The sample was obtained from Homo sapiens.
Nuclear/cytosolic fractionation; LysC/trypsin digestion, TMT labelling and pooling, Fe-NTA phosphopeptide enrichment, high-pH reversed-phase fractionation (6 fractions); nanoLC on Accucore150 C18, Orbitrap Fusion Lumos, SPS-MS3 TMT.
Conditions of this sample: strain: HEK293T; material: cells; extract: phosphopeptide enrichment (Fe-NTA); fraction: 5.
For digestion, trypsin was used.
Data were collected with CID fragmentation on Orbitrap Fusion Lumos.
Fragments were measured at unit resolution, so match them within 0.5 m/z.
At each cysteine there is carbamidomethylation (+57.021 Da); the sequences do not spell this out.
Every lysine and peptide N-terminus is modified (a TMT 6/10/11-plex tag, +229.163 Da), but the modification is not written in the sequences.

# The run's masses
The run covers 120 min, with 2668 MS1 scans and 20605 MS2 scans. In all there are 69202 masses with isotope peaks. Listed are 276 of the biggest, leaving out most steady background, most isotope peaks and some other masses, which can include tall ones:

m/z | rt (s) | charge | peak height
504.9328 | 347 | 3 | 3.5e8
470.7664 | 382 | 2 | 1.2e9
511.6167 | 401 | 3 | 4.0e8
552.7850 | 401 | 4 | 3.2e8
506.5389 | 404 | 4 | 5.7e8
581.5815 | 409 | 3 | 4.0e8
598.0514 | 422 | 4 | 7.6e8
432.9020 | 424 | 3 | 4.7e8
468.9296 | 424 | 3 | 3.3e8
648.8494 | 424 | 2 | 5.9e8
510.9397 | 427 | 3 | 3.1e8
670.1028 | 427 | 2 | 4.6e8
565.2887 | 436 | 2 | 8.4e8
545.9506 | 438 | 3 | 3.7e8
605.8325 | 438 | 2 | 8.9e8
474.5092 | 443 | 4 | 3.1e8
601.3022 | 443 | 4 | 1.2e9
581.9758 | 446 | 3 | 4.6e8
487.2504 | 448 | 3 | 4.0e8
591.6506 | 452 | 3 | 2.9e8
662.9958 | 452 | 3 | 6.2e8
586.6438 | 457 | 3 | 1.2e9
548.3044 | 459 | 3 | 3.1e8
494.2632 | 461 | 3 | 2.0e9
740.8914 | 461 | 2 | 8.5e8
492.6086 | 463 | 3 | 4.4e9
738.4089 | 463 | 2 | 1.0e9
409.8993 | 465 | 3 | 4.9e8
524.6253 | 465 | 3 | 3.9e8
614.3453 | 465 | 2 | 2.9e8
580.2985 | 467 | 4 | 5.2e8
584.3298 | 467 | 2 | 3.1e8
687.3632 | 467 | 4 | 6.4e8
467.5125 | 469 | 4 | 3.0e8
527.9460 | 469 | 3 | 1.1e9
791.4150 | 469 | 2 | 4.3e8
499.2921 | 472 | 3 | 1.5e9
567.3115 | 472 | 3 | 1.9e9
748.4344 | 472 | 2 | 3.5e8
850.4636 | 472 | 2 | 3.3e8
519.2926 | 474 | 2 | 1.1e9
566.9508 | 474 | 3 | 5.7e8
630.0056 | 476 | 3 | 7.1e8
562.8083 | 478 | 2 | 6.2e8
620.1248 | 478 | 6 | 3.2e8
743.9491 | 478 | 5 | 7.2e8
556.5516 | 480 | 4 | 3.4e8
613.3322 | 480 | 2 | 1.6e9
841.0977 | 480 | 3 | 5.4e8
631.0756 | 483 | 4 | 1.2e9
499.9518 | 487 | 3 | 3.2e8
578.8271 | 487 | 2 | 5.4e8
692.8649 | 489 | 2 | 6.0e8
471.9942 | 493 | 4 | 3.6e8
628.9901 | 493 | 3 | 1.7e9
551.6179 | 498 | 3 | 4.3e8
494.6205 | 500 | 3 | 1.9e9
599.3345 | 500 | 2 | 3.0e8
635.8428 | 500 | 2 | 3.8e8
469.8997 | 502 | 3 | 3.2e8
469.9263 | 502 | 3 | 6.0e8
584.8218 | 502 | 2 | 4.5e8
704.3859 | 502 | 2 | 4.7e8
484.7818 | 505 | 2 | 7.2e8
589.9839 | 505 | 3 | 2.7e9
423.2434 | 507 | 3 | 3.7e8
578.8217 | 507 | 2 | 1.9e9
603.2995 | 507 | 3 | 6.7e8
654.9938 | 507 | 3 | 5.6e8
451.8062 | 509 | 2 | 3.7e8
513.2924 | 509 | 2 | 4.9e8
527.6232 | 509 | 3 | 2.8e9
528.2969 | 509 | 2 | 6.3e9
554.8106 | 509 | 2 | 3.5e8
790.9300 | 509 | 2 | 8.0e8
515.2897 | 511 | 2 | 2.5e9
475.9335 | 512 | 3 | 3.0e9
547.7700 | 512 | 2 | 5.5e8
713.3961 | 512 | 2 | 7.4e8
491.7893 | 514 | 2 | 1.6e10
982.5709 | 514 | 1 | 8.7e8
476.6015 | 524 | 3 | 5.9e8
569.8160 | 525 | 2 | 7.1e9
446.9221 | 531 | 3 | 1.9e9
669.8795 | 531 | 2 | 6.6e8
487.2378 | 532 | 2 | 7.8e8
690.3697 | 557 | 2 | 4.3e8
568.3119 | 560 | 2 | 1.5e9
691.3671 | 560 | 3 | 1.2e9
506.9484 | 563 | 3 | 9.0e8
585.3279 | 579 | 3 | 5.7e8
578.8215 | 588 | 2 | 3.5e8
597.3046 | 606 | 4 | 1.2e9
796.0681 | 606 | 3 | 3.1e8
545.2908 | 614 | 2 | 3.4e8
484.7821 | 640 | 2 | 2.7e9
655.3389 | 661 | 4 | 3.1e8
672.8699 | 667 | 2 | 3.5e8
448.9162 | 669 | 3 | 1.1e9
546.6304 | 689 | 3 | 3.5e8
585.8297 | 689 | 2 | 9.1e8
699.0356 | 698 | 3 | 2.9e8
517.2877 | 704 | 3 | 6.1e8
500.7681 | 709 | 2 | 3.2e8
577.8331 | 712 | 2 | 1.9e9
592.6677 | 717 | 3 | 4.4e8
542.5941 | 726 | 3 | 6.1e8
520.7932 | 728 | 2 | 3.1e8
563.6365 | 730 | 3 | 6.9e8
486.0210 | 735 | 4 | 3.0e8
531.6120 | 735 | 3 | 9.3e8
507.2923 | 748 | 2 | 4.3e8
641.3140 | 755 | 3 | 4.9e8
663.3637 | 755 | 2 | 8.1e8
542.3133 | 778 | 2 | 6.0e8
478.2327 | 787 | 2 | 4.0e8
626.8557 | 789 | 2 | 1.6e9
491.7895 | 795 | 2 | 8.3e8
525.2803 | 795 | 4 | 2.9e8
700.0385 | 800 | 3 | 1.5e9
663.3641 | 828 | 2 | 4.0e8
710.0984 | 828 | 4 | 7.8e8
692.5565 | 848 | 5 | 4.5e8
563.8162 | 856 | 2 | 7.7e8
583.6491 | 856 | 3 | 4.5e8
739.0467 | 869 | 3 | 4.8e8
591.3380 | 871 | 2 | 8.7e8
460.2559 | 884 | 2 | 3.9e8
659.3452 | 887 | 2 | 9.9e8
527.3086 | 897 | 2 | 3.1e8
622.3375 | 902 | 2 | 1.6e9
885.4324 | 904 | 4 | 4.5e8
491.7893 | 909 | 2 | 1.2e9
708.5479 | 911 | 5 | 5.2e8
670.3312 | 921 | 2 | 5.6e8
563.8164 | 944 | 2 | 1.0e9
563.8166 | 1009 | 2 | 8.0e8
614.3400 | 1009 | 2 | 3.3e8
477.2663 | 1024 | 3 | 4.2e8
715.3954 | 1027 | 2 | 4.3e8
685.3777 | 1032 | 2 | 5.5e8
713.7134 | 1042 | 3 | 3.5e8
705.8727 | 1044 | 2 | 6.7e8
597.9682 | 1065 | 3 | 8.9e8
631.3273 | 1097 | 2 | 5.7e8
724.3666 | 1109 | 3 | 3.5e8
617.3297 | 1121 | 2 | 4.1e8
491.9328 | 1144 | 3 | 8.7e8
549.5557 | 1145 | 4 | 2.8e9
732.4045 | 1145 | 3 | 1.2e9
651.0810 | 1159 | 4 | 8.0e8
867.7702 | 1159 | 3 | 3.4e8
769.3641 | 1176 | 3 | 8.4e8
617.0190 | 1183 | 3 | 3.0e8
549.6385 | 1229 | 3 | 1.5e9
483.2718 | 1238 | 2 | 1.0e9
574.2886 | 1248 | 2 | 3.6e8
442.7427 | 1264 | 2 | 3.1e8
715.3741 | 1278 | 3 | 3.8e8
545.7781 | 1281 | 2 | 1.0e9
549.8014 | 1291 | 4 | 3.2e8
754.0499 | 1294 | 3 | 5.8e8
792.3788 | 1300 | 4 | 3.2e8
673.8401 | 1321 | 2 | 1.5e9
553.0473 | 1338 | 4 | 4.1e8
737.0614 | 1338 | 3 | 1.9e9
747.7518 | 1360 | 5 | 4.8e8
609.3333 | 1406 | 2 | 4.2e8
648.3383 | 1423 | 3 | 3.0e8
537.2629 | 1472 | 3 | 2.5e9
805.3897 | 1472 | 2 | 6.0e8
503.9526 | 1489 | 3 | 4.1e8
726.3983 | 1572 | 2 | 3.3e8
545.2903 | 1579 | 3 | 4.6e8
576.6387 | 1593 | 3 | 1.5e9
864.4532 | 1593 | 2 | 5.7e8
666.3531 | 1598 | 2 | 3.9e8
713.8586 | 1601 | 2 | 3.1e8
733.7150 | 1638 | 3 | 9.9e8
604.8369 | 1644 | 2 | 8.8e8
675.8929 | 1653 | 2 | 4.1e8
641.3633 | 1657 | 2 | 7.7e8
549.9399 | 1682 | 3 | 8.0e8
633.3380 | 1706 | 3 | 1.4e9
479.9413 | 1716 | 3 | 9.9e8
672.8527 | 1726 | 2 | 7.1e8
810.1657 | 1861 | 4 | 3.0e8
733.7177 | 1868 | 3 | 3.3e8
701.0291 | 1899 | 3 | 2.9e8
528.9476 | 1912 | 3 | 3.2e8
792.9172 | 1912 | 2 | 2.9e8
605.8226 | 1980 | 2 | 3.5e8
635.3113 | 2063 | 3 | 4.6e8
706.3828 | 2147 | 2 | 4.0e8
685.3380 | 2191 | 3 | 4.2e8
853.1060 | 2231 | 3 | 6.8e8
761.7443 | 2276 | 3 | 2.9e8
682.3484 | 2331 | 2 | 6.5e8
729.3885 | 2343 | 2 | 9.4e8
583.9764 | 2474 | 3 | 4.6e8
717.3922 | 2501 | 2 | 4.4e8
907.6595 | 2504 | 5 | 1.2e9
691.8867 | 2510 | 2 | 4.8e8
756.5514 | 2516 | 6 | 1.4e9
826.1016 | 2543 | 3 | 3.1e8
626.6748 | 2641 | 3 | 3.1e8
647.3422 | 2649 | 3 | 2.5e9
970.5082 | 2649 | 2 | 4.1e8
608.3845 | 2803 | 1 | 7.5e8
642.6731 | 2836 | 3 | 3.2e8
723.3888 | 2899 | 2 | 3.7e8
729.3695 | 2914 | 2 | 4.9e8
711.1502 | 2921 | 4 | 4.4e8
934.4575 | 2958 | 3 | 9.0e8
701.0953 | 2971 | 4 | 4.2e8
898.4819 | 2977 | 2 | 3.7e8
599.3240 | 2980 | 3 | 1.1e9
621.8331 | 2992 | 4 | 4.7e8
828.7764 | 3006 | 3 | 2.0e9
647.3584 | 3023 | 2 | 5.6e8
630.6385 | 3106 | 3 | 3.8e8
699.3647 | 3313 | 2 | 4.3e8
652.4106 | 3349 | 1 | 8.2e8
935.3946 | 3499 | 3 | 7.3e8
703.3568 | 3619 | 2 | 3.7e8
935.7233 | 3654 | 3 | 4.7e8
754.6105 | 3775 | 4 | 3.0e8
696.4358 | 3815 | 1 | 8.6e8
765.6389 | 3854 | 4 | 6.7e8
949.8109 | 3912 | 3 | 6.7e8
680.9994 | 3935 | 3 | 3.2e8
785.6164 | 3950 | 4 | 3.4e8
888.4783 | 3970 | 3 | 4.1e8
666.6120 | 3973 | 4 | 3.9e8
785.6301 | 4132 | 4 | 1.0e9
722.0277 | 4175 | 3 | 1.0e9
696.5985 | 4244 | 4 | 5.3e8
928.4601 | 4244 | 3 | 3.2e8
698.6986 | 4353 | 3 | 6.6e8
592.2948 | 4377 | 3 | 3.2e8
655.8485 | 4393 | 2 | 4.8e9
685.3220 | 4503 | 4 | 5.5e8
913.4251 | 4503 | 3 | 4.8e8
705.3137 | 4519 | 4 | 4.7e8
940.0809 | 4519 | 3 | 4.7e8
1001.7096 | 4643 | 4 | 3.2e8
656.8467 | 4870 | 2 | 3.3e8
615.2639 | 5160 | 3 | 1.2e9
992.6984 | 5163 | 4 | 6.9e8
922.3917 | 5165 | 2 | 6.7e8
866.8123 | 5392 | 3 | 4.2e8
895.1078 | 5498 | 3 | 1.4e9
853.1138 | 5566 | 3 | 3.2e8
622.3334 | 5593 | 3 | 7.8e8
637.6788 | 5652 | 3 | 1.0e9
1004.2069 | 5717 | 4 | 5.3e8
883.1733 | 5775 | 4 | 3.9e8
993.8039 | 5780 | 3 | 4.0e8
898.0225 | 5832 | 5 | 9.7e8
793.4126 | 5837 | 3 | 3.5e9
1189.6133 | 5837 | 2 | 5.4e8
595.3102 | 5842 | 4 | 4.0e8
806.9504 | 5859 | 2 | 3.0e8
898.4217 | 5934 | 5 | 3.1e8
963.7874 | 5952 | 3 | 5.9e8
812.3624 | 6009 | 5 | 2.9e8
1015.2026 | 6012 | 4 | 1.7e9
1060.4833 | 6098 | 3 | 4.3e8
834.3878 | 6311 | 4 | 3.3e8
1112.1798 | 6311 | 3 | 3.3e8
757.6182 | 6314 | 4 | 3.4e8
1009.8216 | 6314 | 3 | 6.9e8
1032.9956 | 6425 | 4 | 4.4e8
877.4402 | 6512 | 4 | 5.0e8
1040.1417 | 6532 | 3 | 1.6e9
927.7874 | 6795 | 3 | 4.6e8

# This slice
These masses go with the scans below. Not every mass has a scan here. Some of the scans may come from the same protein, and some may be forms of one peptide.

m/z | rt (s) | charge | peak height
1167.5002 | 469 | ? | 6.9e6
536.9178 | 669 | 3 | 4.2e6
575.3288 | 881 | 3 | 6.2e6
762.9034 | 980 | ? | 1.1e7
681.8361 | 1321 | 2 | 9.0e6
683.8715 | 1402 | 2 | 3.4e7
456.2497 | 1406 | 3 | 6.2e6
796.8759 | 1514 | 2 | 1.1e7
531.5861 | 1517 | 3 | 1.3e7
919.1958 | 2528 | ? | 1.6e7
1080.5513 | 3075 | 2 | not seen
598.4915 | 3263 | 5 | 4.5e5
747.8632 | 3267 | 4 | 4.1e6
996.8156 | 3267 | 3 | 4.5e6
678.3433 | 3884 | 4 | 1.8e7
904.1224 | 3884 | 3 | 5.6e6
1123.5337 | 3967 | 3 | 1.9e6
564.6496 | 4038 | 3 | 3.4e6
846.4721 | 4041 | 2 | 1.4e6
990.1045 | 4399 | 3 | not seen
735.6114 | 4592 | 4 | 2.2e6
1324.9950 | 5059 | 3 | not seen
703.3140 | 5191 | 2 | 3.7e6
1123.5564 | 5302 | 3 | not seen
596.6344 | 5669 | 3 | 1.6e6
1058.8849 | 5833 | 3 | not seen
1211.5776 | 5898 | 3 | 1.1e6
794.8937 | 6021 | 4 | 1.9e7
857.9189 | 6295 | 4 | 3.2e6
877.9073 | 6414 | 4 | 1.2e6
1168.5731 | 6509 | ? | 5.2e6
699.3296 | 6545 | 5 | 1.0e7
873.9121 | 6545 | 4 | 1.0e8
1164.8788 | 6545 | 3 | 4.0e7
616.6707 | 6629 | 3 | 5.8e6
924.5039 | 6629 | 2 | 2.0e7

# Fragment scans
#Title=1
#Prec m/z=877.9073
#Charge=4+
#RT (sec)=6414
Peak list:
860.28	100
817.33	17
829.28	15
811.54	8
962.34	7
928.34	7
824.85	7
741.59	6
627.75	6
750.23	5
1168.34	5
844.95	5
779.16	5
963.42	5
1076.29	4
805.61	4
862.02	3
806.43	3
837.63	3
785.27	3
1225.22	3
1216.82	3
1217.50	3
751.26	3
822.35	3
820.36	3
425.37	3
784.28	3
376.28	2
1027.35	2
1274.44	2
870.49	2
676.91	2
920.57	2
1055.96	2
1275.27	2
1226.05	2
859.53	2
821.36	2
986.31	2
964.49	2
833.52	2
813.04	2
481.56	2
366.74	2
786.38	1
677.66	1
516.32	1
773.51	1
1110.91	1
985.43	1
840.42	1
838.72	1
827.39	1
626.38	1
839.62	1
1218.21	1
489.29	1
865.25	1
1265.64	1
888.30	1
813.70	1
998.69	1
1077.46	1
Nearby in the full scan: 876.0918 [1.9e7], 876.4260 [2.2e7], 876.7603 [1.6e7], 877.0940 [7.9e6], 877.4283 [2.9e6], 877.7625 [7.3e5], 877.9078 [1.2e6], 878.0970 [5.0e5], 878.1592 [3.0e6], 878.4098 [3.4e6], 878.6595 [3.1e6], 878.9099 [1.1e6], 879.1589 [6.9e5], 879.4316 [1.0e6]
Best candidate: SQASM[Oxidation]VINS[Phospho]DT[Phospho]DDEEEVSAALTLAHLK [probable, 90%]
Peak assignments:
817.33	y20-98^3
962.34	b7
750.23	b5
963.42	b7 isotope
1216.82	y19^2
751.26	b5 isotope
376.28	y1
870.49	y14^2
676.91	y11^2

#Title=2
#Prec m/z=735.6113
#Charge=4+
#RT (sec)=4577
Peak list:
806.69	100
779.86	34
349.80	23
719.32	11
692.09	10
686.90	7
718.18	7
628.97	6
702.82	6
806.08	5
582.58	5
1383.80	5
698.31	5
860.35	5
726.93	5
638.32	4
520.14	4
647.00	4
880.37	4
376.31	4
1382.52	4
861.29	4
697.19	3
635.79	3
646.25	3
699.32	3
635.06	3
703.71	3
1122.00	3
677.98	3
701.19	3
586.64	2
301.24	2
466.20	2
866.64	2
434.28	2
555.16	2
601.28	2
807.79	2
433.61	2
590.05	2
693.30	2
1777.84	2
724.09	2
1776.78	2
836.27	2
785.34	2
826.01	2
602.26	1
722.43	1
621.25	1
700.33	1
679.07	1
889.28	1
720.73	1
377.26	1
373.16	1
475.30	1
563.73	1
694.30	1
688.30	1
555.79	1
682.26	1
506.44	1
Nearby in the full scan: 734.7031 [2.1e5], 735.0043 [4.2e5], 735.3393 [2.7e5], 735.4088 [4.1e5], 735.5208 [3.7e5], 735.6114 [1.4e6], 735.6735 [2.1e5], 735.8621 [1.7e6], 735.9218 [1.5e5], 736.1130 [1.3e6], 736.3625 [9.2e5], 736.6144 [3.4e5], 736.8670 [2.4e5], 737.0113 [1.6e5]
Best candidate: GDQES[Phospho]PDACLPPTVPEAPAPPQK [probable, 90%]
Peak assignments:
779.86	y13^2 or b12-18^2
349.80	y4^2
582.58	y9^2
698.31	y4
376.31	y1
1382.52	b10
301.24	y3^2
866.64	y6
601.28	y3
1777.84	b14 isotope
1776.78	b14
377.26	y1 isotope

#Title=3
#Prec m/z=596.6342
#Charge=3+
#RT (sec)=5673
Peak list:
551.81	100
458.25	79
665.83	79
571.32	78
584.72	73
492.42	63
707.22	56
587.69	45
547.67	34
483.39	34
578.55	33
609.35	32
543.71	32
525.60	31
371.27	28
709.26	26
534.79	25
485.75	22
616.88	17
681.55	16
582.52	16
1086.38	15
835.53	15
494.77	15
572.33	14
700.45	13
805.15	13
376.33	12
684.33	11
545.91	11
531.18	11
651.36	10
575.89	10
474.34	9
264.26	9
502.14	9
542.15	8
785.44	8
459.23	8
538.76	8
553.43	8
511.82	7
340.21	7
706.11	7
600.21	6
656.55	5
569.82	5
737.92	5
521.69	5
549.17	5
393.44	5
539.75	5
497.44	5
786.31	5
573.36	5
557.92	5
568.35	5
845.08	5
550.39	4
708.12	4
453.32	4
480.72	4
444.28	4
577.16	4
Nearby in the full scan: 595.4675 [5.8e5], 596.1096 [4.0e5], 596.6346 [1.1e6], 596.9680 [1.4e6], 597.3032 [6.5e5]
Best candidate: S[Phospho]QS[Phospho]LPTTLLSPVR [probable, 95%]
Peak assignments:
458.25	y4
665.83	b9^2
571.32	y5
492.42	y9^2
707.22	b4-98
609.35	b8^2
543.71	b7-18^2
371.27	y3
709.26	b10^2 or b11-98^2
616.88	b9-98^2
1086.38	b7-18
572.33	y5 isotope
700.45	b10-18^2
805.15	b4
684.33	y6
502.14	b6^2
785.44	y7
459.23	y4 isotope
549.17	y10^2
393.44	y7^2
786.31	y7 isotope
708.12	b4-98 isotope
453.32	b6-98^2

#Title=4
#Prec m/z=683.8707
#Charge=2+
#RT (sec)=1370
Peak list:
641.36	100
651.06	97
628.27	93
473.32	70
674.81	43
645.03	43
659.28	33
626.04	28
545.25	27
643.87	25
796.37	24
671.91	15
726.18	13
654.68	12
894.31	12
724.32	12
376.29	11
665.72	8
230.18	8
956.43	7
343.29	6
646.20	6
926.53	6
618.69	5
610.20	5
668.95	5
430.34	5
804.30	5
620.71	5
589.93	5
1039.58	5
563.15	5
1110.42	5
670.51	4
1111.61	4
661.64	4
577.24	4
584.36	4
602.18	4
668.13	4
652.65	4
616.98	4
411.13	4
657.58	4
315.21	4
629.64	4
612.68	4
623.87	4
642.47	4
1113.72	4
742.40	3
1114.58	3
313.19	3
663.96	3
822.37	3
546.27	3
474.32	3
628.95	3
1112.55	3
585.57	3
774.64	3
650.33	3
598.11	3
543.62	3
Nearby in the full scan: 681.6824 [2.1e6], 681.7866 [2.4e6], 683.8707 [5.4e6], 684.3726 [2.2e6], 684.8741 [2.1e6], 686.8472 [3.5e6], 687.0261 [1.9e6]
Best candidate: LSDT[Phospho]PAPK [confident, 99%]
Peak assignments:
641.36	y4
628.27	b4-98
473.32	y2
674.81	precursor-18^2
545.25	b3
796.37	b6-98
726.18	b4
894.31	b6
724.32	y5-98
376.29	y1
343.29	b1
926.53	y7-98
430.34	b2
804.30	y5-18
315.21	a1
642.47	y4 isotope
822.37	y5
546.27	b3 isotope
474.32	y2 isotope

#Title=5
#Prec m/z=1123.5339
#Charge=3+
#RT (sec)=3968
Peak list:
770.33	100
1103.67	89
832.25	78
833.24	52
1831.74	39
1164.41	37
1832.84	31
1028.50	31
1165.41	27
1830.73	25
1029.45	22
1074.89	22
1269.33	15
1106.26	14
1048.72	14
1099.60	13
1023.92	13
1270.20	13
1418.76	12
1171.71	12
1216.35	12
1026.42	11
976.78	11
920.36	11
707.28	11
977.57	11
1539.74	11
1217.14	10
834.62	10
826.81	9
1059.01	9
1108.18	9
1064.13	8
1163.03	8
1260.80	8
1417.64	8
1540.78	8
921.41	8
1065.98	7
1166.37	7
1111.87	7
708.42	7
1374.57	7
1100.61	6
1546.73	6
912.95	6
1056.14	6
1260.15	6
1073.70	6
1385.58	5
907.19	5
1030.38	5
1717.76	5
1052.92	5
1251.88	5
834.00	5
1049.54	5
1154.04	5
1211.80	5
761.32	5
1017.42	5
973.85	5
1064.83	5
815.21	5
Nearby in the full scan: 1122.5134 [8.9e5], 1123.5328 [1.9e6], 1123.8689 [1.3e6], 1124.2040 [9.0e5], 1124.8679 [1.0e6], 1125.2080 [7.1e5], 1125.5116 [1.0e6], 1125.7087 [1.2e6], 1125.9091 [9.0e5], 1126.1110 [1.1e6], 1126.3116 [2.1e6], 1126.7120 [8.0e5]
Best candidate: GQASS[Phospho]PTPEPGVGAGDLPGPTSAPVPSGSQSGGR [likely, 65%] / GQAS[Phospho]SPTPEPGVGAGDLPGPTSAPVPSGSQSGGR [unlikely, 15%] / GQASSPT[Phospho]PEPGVGAGDLPGPTSAPVPSGSQSGGR [unlikely, 10%]
The peaks do not settle the modification site.
Peak assignments, taking the likeliest candidate:
770.33	y17^2
832.25	y9
833.24	y9 isotope
1164.41	b9
1028.50	y11
1165.41	b9 isotope
1830.73	b17
1029.45	y11 isotope
1099.60	y12
1216.35	y27^2
1026.42	y23^2
976.78	y22^2
920.36	b7-18
826.81	y18^2
1417.64	b12
921.41	b7-18 isotope
1100.61	y12 isotope
1260.15	b25-18^2
1717.76	b16
815.21	y9-17

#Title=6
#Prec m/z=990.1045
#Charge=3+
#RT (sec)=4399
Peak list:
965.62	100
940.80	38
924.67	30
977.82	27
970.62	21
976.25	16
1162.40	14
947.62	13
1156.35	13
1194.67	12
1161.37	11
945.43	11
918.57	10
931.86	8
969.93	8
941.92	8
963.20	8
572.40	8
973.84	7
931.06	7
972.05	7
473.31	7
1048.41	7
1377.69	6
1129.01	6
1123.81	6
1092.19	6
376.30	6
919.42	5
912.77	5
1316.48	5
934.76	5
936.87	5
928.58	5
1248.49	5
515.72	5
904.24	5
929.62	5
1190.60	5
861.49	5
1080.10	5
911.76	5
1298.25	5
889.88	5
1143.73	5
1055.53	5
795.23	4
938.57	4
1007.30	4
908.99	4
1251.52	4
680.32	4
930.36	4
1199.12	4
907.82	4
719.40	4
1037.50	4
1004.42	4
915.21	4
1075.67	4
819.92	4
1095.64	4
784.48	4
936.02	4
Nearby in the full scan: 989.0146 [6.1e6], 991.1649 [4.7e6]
Best candidate: FQGASNLTLSETQN[Deamidated]GDVS[Phospho]EETMGSR [likely, 75%] / FQGASNLTLSETQ[Deamidated]NGDVS[Phospho]EETMGSR [unlikely, 5%]
Peak assignments, taking the likeliest candidate:
976.25	y8
947.62	b16^2 or b7
1161.37	b9
1048.41	b8
1377.69	b11
1248.49	b10
904.24	y16^2
911.76	y17-98^2
889.88	b15^2
680.32	y6

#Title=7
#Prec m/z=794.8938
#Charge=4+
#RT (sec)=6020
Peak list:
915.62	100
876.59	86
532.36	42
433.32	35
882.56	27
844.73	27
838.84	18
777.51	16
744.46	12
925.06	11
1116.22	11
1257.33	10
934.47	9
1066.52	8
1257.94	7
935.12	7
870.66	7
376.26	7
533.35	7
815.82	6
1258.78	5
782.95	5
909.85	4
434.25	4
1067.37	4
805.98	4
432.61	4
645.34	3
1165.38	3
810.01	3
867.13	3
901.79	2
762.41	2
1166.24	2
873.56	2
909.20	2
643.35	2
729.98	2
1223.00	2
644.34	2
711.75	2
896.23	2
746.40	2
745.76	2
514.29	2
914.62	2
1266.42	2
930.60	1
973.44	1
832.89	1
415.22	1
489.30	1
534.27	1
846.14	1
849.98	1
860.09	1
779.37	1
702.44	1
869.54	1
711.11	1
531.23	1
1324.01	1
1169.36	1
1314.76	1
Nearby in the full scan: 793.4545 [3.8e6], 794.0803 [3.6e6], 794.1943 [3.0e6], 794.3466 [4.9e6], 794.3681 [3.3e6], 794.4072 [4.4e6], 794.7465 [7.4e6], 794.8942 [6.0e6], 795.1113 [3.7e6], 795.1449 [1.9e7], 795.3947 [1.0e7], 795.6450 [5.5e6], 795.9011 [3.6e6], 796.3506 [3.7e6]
Best candidate: IMPDSNDS[Phospho]PPAEREPGEVVDSLVGK [likely, 80%] / IMPDS[Phospho]NDSPPAEREPGEVVDSLVGK [unlikely, 20%]
The peaks do not settle the modification site.
Peak assignments, taking the likeliest candidate:
532.36	y3
433.32	y2
925.06	b14^2
1116.22	b18^2
1066.52	b17^2
376.26	y1
533.35	y3 isotope
434.25	y2 isotope
645.34	y4
1165.38	b19^2

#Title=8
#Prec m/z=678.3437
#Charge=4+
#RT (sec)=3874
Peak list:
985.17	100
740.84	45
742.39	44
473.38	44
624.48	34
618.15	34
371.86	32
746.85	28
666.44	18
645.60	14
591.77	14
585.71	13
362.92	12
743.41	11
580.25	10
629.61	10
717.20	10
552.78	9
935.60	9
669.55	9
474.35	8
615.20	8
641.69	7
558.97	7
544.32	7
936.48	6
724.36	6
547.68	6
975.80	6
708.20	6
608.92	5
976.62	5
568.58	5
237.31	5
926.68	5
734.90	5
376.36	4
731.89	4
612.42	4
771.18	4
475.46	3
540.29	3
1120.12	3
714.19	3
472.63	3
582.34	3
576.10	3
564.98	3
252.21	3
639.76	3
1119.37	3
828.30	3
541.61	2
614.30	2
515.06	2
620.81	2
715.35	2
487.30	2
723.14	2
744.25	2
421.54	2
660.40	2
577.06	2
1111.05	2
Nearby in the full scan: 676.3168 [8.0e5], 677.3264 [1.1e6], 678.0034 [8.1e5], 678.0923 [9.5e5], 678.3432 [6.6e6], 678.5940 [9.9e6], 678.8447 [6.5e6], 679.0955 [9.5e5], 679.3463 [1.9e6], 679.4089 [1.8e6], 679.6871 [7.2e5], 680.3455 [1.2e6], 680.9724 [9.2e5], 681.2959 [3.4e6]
Best candidate: NRS[Phospho]S[Phospho]GKT[Phospho]PETLVPTAPK [probable, 90%]
Peak assignments:
985.17	b12^2
742.39	y5
473.38	y2
371.86	y5^2
746.85	b15^3
666.44	b7-98^2
645.60	y4
743.41	y5 isotope
552.78	b9^3
935.60	b11^2
474.35	y2 isotope
544.32	y3
724.36	y5-18
376.36	y1
576.10	b6-98^2

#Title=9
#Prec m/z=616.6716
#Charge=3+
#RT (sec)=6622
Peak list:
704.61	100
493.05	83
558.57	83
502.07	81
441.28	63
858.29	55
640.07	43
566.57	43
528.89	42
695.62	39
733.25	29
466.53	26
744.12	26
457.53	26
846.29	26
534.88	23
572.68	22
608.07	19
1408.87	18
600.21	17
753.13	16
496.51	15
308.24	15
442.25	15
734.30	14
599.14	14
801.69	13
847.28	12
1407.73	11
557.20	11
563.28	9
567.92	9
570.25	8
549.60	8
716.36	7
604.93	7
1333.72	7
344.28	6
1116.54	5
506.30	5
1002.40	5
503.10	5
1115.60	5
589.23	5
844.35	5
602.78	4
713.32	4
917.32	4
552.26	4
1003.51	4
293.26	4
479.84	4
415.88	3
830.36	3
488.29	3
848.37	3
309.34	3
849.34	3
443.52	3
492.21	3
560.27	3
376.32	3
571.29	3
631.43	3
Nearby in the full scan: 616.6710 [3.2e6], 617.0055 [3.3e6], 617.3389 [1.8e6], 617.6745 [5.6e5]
Best candidate: YLPLNTALYEPPLD [probable, 90%]
Peak assignments:
704.61	b10^2
493.05	b7-18^2
558.57	b8^2
502.07	b7^2
441.28	y4
858.29	b13^2
640.07	b9^2
695.62	b10-18^2
733.25	y6
744.12	b11-18^2
846.29	y7
753.13	b11^2
442.25	y4 isotope
734.30	y6 isotope
801.69	b12^2
847.28	y7 isotope
1407.73	b10
570.25	y5
716.36	b4
344.28	y3
506.30	b2
1002.40	b7
1115.60	b8
917.32	y8
552.26	y5-18
1003.51	b7 isotope
830.36	b5
488.29	b2-18
571.29	y5 isotope

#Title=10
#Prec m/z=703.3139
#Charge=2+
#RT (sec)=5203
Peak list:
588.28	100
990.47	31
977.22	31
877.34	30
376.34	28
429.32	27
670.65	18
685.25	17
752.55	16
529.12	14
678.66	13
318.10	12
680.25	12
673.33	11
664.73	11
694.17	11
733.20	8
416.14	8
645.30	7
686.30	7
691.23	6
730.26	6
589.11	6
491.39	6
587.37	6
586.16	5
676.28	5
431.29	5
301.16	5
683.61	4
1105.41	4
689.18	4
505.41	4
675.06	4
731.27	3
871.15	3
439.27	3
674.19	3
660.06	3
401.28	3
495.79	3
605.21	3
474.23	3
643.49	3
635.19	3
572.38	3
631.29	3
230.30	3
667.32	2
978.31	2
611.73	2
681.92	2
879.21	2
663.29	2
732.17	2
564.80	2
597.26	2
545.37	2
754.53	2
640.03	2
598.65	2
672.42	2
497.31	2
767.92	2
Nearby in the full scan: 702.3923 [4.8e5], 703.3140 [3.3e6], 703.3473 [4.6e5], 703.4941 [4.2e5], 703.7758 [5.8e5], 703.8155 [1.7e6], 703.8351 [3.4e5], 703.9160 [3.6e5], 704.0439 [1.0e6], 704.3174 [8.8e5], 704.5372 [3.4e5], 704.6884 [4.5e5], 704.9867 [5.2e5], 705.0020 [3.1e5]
Best candidate: AQPFGFIDS[Phospho]D [confident, 99%]
Peak assignments:
990.47	b7
977.22	y8
877.34	b6
429.32	b2
529.12	y4
318.10	y3-98
673.33	b4
694.17	precursor-18^2
733.20	y6
416.14	y3
645.30	a4
730.26	b5
676.28	y5
431.29	y4-98
731.27	b5 isotope
674.19	b4 isotope
401.28	a2
635.19	y6-98
978.31	y8 isotope
879.21	y8-98

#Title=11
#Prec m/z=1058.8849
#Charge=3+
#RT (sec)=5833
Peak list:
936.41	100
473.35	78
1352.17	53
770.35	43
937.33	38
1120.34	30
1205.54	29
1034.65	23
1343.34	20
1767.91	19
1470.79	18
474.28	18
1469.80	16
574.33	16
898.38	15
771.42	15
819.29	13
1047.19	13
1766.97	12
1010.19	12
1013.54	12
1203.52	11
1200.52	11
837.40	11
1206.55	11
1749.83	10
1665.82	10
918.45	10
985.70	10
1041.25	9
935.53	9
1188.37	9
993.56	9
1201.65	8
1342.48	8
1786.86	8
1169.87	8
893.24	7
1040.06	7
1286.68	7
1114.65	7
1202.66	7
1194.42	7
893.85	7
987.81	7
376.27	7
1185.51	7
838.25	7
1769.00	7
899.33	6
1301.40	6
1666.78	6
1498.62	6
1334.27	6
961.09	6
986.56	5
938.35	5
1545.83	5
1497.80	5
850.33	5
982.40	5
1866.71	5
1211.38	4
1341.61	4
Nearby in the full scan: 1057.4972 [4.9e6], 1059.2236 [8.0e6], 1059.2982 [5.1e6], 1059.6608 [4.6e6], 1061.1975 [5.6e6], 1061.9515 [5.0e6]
Best candidate: T[Phospho]PETVVPTAPELQISTSTDQPVTPK [probable, 85%] / TPET[Phospho]VVPTAPELQISTSTDQPVTPK [unlikely, 15%]
The peaks do not settle the modification site.
Peak assignments, taking the likeliest candidate:
936.41	b6
473.35	y2
770.35	y5
937.33	b6 isotope
1120.34	y19^2
1205.54	b9
1767.91	b14-18
474.28	y2 isotope
574.33	y3
898.38	y6
771.42	y5 isotope
819.29	b5-18
1013.54	y7
1203.52	b20^2
837.40	b5
1206.55	b9 isotope
918.45	b6-18
985.70	y16^2
935.53	b7-98
1201.65	y9
1169.87	y20^2
1114.65	y8
376.27	y1
838.25	b5 isotope
1769.00	b14-18 isotope
899.33	y6 isotope
1334.27	y23^2

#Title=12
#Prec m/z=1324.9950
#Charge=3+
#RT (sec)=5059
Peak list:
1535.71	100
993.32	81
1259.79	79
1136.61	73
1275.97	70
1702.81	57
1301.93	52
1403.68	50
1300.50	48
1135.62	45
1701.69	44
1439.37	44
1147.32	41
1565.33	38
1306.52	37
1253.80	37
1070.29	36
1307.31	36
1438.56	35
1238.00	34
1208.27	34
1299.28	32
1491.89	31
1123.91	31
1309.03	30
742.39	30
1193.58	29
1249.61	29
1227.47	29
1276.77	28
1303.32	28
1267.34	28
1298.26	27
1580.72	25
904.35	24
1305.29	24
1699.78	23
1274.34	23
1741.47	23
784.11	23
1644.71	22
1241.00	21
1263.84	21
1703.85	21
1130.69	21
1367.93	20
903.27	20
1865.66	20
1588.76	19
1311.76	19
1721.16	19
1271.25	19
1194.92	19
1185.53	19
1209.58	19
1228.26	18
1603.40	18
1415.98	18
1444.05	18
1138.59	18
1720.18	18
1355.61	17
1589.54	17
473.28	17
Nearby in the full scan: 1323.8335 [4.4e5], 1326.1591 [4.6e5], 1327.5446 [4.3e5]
Best candidate: SQEELSPS[Phospho]PPLLNPSTPQSTESQPTTGEPATPK as its M+2 isotope [possible, 40%] / SQEELS[Phospho]PSPPLLNPSTPQSTESQPTTGEPATPK as its M+2 isotope [unlikely, 20%] / SQEELSPS[Phospho]PPLLN[Deamidated]PSTPQSTESQPTTGEPATPK as its M+1 isotope [unlikely, 10%]
Peak assignments, taking the likeliest candidate:
993.32	y17^2
1259.79	b22-98^2
1702.81	b13 isotope
1135.62	y20^2
1701.69	b13
1309.03	b22^2
742.39	y5
1249.61	y22^2
1227.47	y10
1699.78	y30^2 or b30^2
1130.69	y9
903.27	b6
1209.58	y10-18
1355.61	y11
473.28	y2

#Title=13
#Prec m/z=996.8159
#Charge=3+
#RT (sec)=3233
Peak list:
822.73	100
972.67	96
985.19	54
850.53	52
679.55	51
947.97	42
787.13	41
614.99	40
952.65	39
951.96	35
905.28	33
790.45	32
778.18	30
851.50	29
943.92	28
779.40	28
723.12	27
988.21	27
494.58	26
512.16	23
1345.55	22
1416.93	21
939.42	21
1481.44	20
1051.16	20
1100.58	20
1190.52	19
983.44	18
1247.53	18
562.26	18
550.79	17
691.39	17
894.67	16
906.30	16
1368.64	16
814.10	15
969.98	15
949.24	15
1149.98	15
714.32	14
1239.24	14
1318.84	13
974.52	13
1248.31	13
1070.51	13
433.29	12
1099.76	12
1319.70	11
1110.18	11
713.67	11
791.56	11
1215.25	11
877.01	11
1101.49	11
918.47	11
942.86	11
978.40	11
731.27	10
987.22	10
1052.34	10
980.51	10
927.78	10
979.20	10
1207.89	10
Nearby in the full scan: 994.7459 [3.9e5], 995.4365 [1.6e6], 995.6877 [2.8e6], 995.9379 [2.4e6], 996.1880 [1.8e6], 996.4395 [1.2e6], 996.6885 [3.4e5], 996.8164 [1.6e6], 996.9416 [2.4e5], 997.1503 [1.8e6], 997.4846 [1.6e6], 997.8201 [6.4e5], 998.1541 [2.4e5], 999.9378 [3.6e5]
Best candidate: GPGAPGLAHLQESQAGSDT[Phospho]DVEEGK [probable, 90%] / GPGAPGLAHLQESQAGS[Phospho]DTDVEEGK [unlikely, 10%]
The peaks do not settle the modification site.
Peak assignments, taking the likeliest candidate:
822.73	b15^2
850.53	b8
679.55	b12^2
787.13	b14^2
614.99	b11^2
951.96	b18^2
905.28	y6
790.45	y5
778.18	b14-18^2
851.50	b8 isotope
723.12	b13^2
512.16	b4
1345.55	y10
1051.16	b20-98^2
1100.58	b10 or b21-98^2
1190.52	y9-98 or y20^2
1247.53	y10-98
562.26	y3
550.79	b10^2
691.39	y4
894.67	b17^2
906.30	y6 isotope
1149.98	b21^2
1239.24	y21^2
433.29	y2
791.56	y5 isotope

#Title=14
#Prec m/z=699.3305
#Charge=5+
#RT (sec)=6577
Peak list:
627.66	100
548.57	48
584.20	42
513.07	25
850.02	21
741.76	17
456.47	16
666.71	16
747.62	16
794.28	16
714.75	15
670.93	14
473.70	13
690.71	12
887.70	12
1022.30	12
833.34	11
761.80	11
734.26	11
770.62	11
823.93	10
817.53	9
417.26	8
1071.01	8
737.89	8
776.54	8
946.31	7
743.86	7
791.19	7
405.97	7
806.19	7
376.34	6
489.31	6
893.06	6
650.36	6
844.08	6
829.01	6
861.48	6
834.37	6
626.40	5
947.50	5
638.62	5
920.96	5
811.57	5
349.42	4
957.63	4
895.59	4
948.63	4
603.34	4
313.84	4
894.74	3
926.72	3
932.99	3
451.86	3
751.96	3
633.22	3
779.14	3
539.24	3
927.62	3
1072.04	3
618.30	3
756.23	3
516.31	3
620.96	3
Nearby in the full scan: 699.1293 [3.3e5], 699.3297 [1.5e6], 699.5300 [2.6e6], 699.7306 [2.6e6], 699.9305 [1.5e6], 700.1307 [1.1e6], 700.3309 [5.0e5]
Best candidate: SQASMVINS[Phospho]DT[Phospho]DDEEEVSAALTLAHLK [probable, 90%] / SQASMVINS[Phospho]DTDDEEEVS[Phospho]AALTLAHLK [unlikely, 5%]
The peaks do not settle the modification site.
Peak assignments, taking the likeliest candidate:
627.66	y10^2
548.57	y8^2
584.20	y9^2
513.07	y7^2
850.02	y20^3
741.76	y12^2
456.47	y6^2
887.70	y21^3
1022.30	b16-98^2
833.34	b6
734.26	b5
417.26	a2 or b6^2
376.34	y1
489.31	y2
893.06	b14-98^2
834.37	b6 isotope
626.40	y3
957.63	b15-98^2
603.34	b4
516.31	b3

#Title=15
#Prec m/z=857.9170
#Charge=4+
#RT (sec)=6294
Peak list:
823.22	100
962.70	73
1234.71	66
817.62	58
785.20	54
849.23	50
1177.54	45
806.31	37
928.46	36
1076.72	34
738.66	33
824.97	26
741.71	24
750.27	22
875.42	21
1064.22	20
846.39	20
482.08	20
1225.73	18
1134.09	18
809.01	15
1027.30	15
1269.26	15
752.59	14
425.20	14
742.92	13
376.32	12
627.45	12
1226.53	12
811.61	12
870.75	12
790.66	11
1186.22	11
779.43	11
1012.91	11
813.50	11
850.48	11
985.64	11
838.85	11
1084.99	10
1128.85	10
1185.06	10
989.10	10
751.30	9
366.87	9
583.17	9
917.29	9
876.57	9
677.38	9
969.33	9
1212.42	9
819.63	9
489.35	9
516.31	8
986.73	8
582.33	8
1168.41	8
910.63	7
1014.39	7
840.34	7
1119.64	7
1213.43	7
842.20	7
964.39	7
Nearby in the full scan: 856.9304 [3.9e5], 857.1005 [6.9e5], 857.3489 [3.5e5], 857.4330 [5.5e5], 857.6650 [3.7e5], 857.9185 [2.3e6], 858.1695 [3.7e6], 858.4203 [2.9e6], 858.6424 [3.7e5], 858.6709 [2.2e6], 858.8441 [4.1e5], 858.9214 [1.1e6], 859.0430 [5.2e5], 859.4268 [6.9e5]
Against scan 1, the neutral mass is about 79.96 Da lighter. Recurring here: that scan's b7, y1 and y14^2.
Best candidate: SQASM[Oxidation]VINSDT[Phospho]DDEEEVSAALTLAHLK [likely, 65%] / SQASM[Oxidation]VINS[Phospho]DTDDEEEVSAALTLAHLK [unlikely, 35%]
The peaks do not settle the modification site.
Peak assignments, taking the likeliest candidate:
823.22	y20^3
962.70	b7
785.20	y19^3
849.23	b6
1177.54	y19^2
806.31	y13^2
928.46	y15^2
741.71	y12^2
1027.30	y17-98^2
376.32	y1
627.45	y10^2
870.75	y14^2
985.64	y16^2
489.35	y2
516.31	b3

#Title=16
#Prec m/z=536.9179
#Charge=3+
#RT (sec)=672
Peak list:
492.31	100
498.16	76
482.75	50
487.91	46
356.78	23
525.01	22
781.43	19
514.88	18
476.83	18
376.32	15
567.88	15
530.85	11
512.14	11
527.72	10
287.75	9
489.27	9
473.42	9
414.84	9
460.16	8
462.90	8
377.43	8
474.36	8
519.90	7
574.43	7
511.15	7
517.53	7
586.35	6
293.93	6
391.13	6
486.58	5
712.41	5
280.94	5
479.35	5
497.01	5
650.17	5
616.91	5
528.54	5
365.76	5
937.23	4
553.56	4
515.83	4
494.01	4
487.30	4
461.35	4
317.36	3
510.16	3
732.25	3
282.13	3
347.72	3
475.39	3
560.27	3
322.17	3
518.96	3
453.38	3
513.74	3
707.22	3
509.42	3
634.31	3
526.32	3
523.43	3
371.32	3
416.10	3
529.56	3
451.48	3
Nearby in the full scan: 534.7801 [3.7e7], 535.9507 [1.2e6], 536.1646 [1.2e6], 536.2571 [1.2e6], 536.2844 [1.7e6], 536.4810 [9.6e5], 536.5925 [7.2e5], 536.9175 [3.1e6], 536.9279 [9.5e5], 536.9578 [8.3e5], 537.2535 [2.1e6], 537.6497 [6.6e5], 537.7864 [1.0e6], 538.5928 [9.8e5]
Best candidate: SMDAM[Oxidation]SS[Phospho]PTK [likely, 65%] / SM[Oxidation]DAMSS[Phospho]PTK [unlikely, 30%]
The peaks do not settle the modification site.
Peak assignments, taking the likeliest candidate:
487.91	y6^2
781.43	b5
514.88	y7-18^2
376.32	y1
287.75	y3^2
414.84	y5^2
574.43	y3
317.36	b1
634.31	b4

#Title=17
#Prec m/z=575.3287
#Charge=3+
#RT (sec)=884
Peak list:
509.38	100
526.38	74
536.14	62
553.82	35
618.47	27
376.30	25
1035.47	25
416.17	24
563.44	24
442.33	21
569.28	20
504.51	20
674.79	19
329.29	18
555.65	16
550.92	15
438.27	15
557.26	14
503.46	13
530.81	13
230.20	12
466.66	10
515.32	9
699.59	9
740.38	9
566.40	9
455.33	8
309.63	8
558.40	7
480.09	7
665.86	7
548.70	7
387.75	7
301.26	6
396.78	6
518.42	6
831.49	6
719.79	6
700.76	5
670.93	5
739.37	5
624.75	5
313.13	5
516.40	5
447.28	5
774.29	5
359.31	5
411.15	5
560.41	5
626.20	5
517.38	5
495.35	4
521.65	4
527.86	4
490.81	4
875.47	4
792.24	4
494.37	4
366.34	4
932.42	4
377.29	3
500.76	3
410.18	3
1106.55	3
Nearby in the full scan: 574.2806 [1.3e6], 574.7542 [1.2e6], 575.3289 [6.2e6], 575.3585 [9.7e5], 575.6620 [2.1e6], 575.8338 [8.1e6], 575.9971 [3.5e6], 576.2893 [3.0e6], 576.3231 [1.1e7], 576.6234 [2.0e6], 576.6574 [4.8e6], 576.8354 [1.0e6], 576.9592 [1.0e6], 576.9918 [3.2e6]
Best candidate: T[Phospho]LQNQLVELK [likely, 80%] / ET[Phospho]PVLTRIEK [unlikely, 10%]
More than one peptide fits the precursor and some of the fragments.
Peak assignments, taking the likeliest candidate:
553.82	b7^2
618.47	y3 or b8^2
376.30	y1
416.17	y5^2
504.51	b6^2
674.79	b9^2
699.59	y4-18
455.33	b6-98^2
309.63	y3^2
480.09	y6^2
700.76	y4-18 isotope
411.15	b1
377.29	y1 isotope
1106.55	b7

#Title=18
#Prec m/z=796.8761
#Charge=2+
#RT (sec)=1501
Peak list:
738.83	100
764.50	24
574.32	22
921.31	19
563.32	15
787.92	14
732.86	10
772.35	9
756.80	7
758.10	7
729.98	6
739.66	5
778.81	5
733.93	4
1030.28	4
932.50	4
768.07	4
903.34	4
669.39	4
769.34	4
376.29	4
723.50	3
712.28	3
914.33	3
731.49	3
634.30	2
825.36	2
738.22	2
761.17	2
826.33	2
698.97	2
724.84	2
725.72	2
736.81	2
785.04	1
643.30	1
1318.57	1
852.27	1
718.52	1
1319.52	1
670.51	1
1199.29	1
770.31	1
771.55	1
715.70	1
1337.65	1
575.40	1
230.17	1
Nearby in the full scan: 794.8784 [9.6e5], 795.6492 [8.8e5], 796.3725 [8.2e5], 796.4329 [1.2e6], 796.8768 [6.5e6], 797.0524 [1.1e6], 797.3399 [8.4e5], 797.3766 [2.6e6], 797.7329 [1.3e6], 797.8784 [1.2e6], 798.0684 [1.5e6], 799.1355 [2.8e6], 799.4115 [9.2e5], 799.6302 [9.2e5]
Best candidate: SMDAMSS[Phospho]PTK [confident, 98%]
Peak assignments:
574.32	y3
921.31	b7-98
563.32	b3
787.92	precursor-18^2
1030.28	y7
932.50	y7-98
376.29	y1
723.50	y4-18
634.30	b4
643.30	y4-98
575.40	y3 isotope

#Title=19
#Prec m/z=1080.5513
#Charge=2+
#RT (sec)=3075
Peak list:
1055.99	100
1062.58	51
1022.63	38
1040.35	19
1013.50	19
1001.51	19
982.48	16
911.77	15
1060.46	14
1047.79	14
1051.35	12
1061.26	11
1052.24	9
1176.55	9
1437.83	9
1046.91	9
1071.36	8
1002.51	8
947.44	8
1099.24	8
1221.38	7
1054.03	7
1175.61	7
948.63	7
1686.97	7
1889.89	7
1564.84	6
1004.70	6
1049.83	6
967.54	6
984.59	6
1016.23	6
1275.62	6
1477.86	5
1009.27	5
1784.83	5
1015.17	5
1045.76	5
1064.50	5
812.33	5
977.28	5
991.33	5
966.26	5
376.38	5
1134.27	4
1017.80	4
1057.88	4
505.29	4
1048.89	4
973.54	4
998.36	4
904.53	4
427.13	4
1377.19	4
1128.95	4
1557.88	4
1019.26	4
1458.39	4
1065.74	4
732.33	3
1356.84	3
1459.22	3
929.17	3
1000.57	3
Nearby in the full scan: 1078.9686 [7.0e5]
Best candidate: S[Phospho]QASTTVDIN[Deamidated]TQVEK [likely, 70%] / S[Phospho]QASTTVDINTQ[Deamidated]VEK [unlikely, 10%]
Peak assignments, taking the likeliest candidate:
1001.51	b8-98
1176.55	y8
1071.36	precursor-18^2
1002.51	b8-98 isotope
1099.24	b8
1564.84	y12
1275.62	y9
1477.86	y11
1784.83	b14
966.26	b7-18
376.38	y1
505.29	y2
427.13	b2-98
1557.88	b13-98
732.33	y4

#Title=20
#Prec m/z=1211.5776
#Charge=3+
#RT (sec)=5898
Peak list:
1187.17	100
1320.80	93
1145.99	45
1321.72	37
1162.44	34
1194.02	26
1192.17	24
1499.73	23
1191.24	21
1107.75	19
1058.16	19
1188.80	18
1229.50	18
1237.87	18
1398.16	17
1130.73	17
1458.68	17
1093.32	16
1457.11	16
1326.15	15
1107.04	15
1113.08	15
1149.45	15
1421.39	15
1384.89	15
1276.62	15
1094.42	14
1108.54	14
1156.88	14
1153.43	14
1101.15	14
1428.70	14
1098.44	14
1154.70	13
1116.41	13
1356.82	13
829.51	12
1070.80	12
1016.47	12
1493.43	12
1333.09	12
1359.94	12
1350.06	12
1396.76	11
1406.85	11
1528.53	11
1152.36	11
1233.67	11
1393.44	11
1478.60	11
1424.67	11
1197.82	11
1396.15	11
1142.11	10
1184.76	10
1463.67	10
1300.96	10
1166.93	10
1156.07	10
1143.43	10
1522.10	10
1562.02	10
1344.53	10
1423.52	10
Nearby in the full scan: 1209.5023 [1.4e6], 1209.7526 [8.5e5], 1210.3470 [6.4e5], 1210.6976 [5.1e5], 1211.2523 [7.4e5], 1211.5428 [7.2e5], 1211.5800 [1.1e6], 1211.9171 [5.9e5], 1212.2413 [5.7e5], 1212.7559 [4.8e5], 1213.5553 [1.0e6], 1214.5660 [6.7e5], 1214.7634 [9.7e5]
Best candidate: no peptide assigned

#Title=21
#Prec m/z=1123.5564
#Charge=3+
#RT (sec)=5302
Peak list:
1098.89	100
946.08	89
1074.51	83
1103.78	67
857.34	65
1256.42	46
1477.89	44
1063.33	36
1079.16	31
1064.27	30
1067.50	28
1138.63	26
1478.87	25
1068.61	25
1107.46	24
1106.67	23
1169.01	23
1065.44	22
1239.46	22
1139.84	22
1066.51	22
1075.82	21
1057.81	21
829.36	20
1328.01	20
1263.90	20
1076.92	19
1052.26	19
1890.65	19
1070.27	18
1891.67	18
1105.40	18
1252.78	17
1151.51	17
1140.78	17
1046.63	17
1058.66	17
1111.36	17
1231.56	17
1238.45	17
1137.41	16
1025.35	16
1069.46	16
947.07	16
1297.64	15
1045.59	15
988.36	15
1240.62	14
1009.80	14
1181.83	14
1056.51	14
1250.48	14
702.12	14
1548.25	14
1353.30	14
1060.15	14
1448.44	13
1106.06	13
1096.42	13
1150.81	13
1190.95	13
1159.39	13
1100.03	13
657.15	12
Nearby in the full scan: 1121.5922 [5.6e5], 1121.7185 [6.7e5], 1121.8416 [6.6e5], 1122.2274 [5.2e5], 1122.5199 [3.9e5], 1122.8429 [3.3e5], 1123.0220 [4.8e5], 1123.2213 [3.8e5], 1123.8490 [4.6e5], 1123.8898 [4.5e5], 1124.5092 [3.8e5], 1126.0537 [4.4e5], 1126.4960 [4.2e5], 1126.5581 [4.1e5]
Best candidate: NPESTVPIAPELPPSTSTEQPVT[Phospho]PEPTSR as its M+1 isotope [unlikely, 30%] / NPESTVPIAPELPPSTSTEQPVTPEPTS[Phospho]R as its M+1 isotope [unlikely, 5%] / NPESTVPIAPELPPSTSTEQPVTPEPT[Phospho]SR as its M+1 isotope [unlikely, 5%]
The peaks do not settle the modification site.
Peak assignments, taking the likeliest candidate:
946.08	y17^2
857.34	b6
1256.42	y23^2
1477.89	b12
1063.33	y9
1064.27	y9 isotope
1067.50	b8
1138.63	b9
1478.87	b12 isotope
829.36	a6
1890.65	y17
1891.67	y17 isotope
1151.51	y21^2
1548.25	b28-98^2
657.15	b4

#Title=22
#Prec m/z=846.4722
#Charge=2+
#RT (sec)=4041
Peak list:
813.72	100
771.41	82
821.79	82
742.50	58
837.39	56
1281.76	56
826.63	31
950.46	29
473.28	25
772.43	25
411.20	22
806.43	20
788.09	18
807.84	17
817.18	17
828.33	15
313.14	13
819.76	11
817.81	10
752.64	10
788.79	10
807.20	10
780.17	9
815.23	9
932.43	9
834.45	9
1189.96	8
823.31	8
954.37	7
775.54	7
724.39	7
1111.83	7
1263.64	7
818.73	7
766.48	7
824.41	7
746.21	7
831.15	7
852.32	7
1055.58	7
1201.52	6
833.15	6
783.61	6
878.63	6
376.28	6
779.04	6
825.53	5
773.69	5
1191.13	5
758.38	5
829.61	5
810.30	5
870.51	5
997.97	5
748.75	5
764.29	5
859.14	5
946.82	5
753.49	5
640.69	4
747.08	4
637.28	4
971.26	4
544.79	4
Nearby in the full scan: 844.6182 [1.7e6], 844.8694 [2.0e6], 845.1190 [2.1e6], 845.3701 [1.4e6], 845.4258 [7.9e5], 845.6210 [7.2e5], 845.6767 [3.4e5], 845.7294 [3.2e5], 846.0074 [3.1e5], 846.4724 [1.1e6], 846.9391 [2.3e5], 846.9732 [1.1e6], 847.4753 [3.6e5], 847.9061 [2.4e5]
Compared with scan 8, this peptide measures about 1018.42 Da lighter. Recurring here: that scan's y1, y2 and y5.
Best candidate: T[Phospho]PETLVPTAPK [confident, 99%]
Peak assignments:
742.50	y5
837.39	precursor-18^2
1281.76	y10
950.46	b6
473.28	y2
411.20	b1
932.43	b6-18
724.39	y5-18
1055.58	y8
1201.52	b9-18
376.28	y1
637.28	b3

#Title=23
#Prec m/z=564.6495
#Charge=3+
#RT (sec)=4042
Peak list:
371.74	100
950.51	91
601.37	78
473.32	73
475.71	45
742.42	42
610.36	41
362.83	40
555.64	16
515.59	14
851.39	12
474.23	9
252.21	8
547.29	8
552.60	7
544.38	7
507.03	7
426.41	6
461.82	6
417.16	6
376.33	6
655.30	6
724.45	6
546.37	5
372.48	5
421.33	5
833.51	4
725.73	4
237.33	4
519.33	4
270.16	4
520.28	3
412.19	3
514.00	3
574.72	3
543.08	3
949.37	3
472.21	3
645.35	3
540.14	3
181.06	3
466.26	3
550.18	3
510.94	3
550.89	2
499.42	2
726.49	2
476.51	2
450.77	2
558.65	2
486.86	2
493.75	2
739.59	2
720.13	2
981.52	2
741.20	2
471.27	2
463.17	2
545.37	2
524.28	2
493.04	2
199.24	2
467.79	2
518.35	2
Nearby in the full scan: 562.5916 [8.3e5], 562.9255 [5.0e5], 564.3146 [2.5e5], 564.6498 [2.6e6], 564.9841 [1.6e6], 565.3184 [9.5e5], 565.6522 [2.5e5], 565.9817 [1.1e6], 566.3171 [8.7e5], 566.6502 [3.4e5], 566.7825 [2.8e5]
The same neutral mass as scan 22, in a different charge state and at about the same time. Shared peaks include scan 22's b6, y1, y2 and y5.
Best candidate: T[Phospho]PETLVPTAPK [likely, 65%] / TPET[Phospho]LVPTAPK [unlikely, 30%]
The peaks do not settle the modification site.
Peak assignments, taking the likeliest candidate:
371.74	y5^2
950.51	b6
601.37	b9-18^2
473.32	y2
475.71	b6^2
742.42	y5
610.36	b9^2
362.83	y5-18^2
515.59	b7-18^2
851.39	b5
474.23	y2 isotope
544.38	y3
417.16	b5-18^2
376.33	y1
724.45	y5-18
421.33	y6^2
645.35	y4
545.37	y3 isotope

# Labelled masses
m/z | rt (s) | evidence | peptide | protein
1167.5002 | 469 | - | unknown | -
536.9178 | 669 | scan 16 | SMDAM[Oxidation]SS[Phospho]PTK (site uncertain) | MACF1
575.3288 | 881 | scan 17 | T[Phospho]LQNQLVELK (uncertain) | MACF1, if the peptide is right
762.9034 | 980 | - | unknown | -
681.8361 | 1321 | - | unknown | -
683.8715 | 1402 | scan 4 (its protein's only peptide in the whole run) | LSDT[Phospho]PAPK | INO80E (rests on one peptide)
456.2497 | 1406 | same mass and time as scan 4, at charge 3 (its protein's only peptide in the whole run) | LSDT[Phospho]PAPK | INO80E (rests on one peptide)
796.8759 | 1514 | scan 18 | SMDAMSS[Phospho]PTK | MACF1
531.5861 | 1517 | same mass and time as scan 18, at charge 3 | SMDAMSS[Phospho]PTK | MACF1
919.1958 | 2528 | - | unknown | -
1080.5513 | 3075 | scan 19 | S[Phospho]QASTTVDIN[Deamidated]TQVEK (uncertain) | MDC1, if the peptide is right
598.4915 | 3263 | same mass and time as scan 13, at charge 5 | GPGAPGLAHLQESQAGSDT[Phospho]DVEEGK (site uncertain) | MDC1
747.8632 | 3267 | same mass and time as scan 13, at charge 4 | GPGAPGLAHLQESQAGSDT[Phospho]DVEEGK (site uncertain) | MDC1
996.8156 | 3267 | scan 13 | GPGAPGLAHLQESQAGSDT[Phospho]DVEEGK (site uncertain) | MDC1
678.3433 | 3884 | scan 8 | NRS[Phospho]S[Phospho]GKT[Phospho]PETLVPTAPK | MDC1
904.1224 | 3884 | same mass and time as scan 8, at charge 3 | NRS[Phospho]S[Phospho]GKT[Phospho]PETLVPTAPK | MDC1
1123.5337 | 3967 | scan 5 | GQASS[Phospho]PTPEPGVGAGDLPGPTSAPVPSGSQSGGR (site uncertain) | MDC1
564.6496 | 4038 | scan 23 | T[Phospho]PETLVPTAPK (site uncertain) | MDC1
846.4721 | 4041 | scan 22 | T[Phospho]PETLVPTAPK | MDC1
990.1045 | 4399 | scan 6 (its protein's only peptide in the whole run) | FQGASNLTLSETQN[Deamidated]GDVS[Phospho]EETMGSR (uncertain) | DDX18, if the peptide is right (rests on one peptide)
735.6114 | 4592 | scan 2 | GDQES[Phospho]PDACLPPTVPEAPAPPQK | MDC1
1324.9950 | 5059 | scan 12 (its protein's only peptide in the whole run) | SQEELSPS[Phospho]PPLLNPSTPQSTESQPTTGEPATPK as its M+2 isotope (only a guess) | MSL3, if the peptide is right (rests on one peptide)
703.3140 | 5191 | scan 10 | AQPFGFIDS[Phospho]D | MDC1
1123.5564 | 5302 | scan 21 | NPESTVPIAPELPPSTSTEQPVT[Phospho]PEPTSR as its M+1 isotope (only a guess) | MDC1, if the peptide is right
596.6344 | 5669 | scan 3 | S[Phospho]QS[Phospho]LPTTLLSPVR | ITPRID2
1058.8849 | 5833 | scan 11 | T[Phospho]PETVVPTAPELQISTSTDQPVTPK (site uncertain) | MDC1
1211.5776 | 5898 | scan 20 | unknown | -
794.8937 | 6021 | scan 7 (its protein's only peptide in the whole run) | IMPDSNDS[Phospho]PPAEREPGEVVDSLVGK (site uncertain) | SPIN1 (rests on one peptide)
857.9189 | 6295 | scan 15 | SQASM[Oxidation]VINSDT[Phospho]DDEEEVSAALTLAHLK (site uncertain) | MDC1
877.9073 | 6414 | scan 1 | SQASM[Oxidation]VINS[Phospho]DT[Phospho]DDEEEVSAALTLAHLK | MDC1
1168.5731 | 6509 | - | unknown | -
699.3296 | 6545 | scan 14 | SQASMVINS[Phospho]DT[Phospho]DDEEEVSAALTLAHLK (site uncertain) | MDC1
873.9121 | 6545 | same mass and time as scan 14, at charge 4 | SQASMVINS[Phospho]DT[Phospho]DDEEEVSAALTLAHLK (site uncertain) | MDC1
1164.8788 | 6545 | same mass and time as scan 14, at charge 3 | SQASMVINS[Phospho]DT[Phospho]DDEEEVSAALTLAHLK (site uncertain) | MDC1
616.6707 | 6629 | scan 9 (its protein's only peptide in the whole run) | YLPLNTALYEPPLD | PHF10 (rests on one peptide)
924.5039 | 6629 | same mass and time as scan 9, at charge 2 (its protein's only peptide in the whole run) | YLPLNTALYEPPLD | PHF10 (rests on one peptide)

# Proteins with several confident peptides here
- Scans 1, 2, 5, 8, 10, 11, 13, 14, 15, 22 and 23: 8 peptides of Mediator of DNA damage checkpoint protein 1 (MDC1, Q14676). These scans cover residues 321-330, 360-384, 394-420, 960-993, 1029-1051, 1321-1345 and 1397-1413 of its 2089 residues. Scans 19 and 21 may belong here too.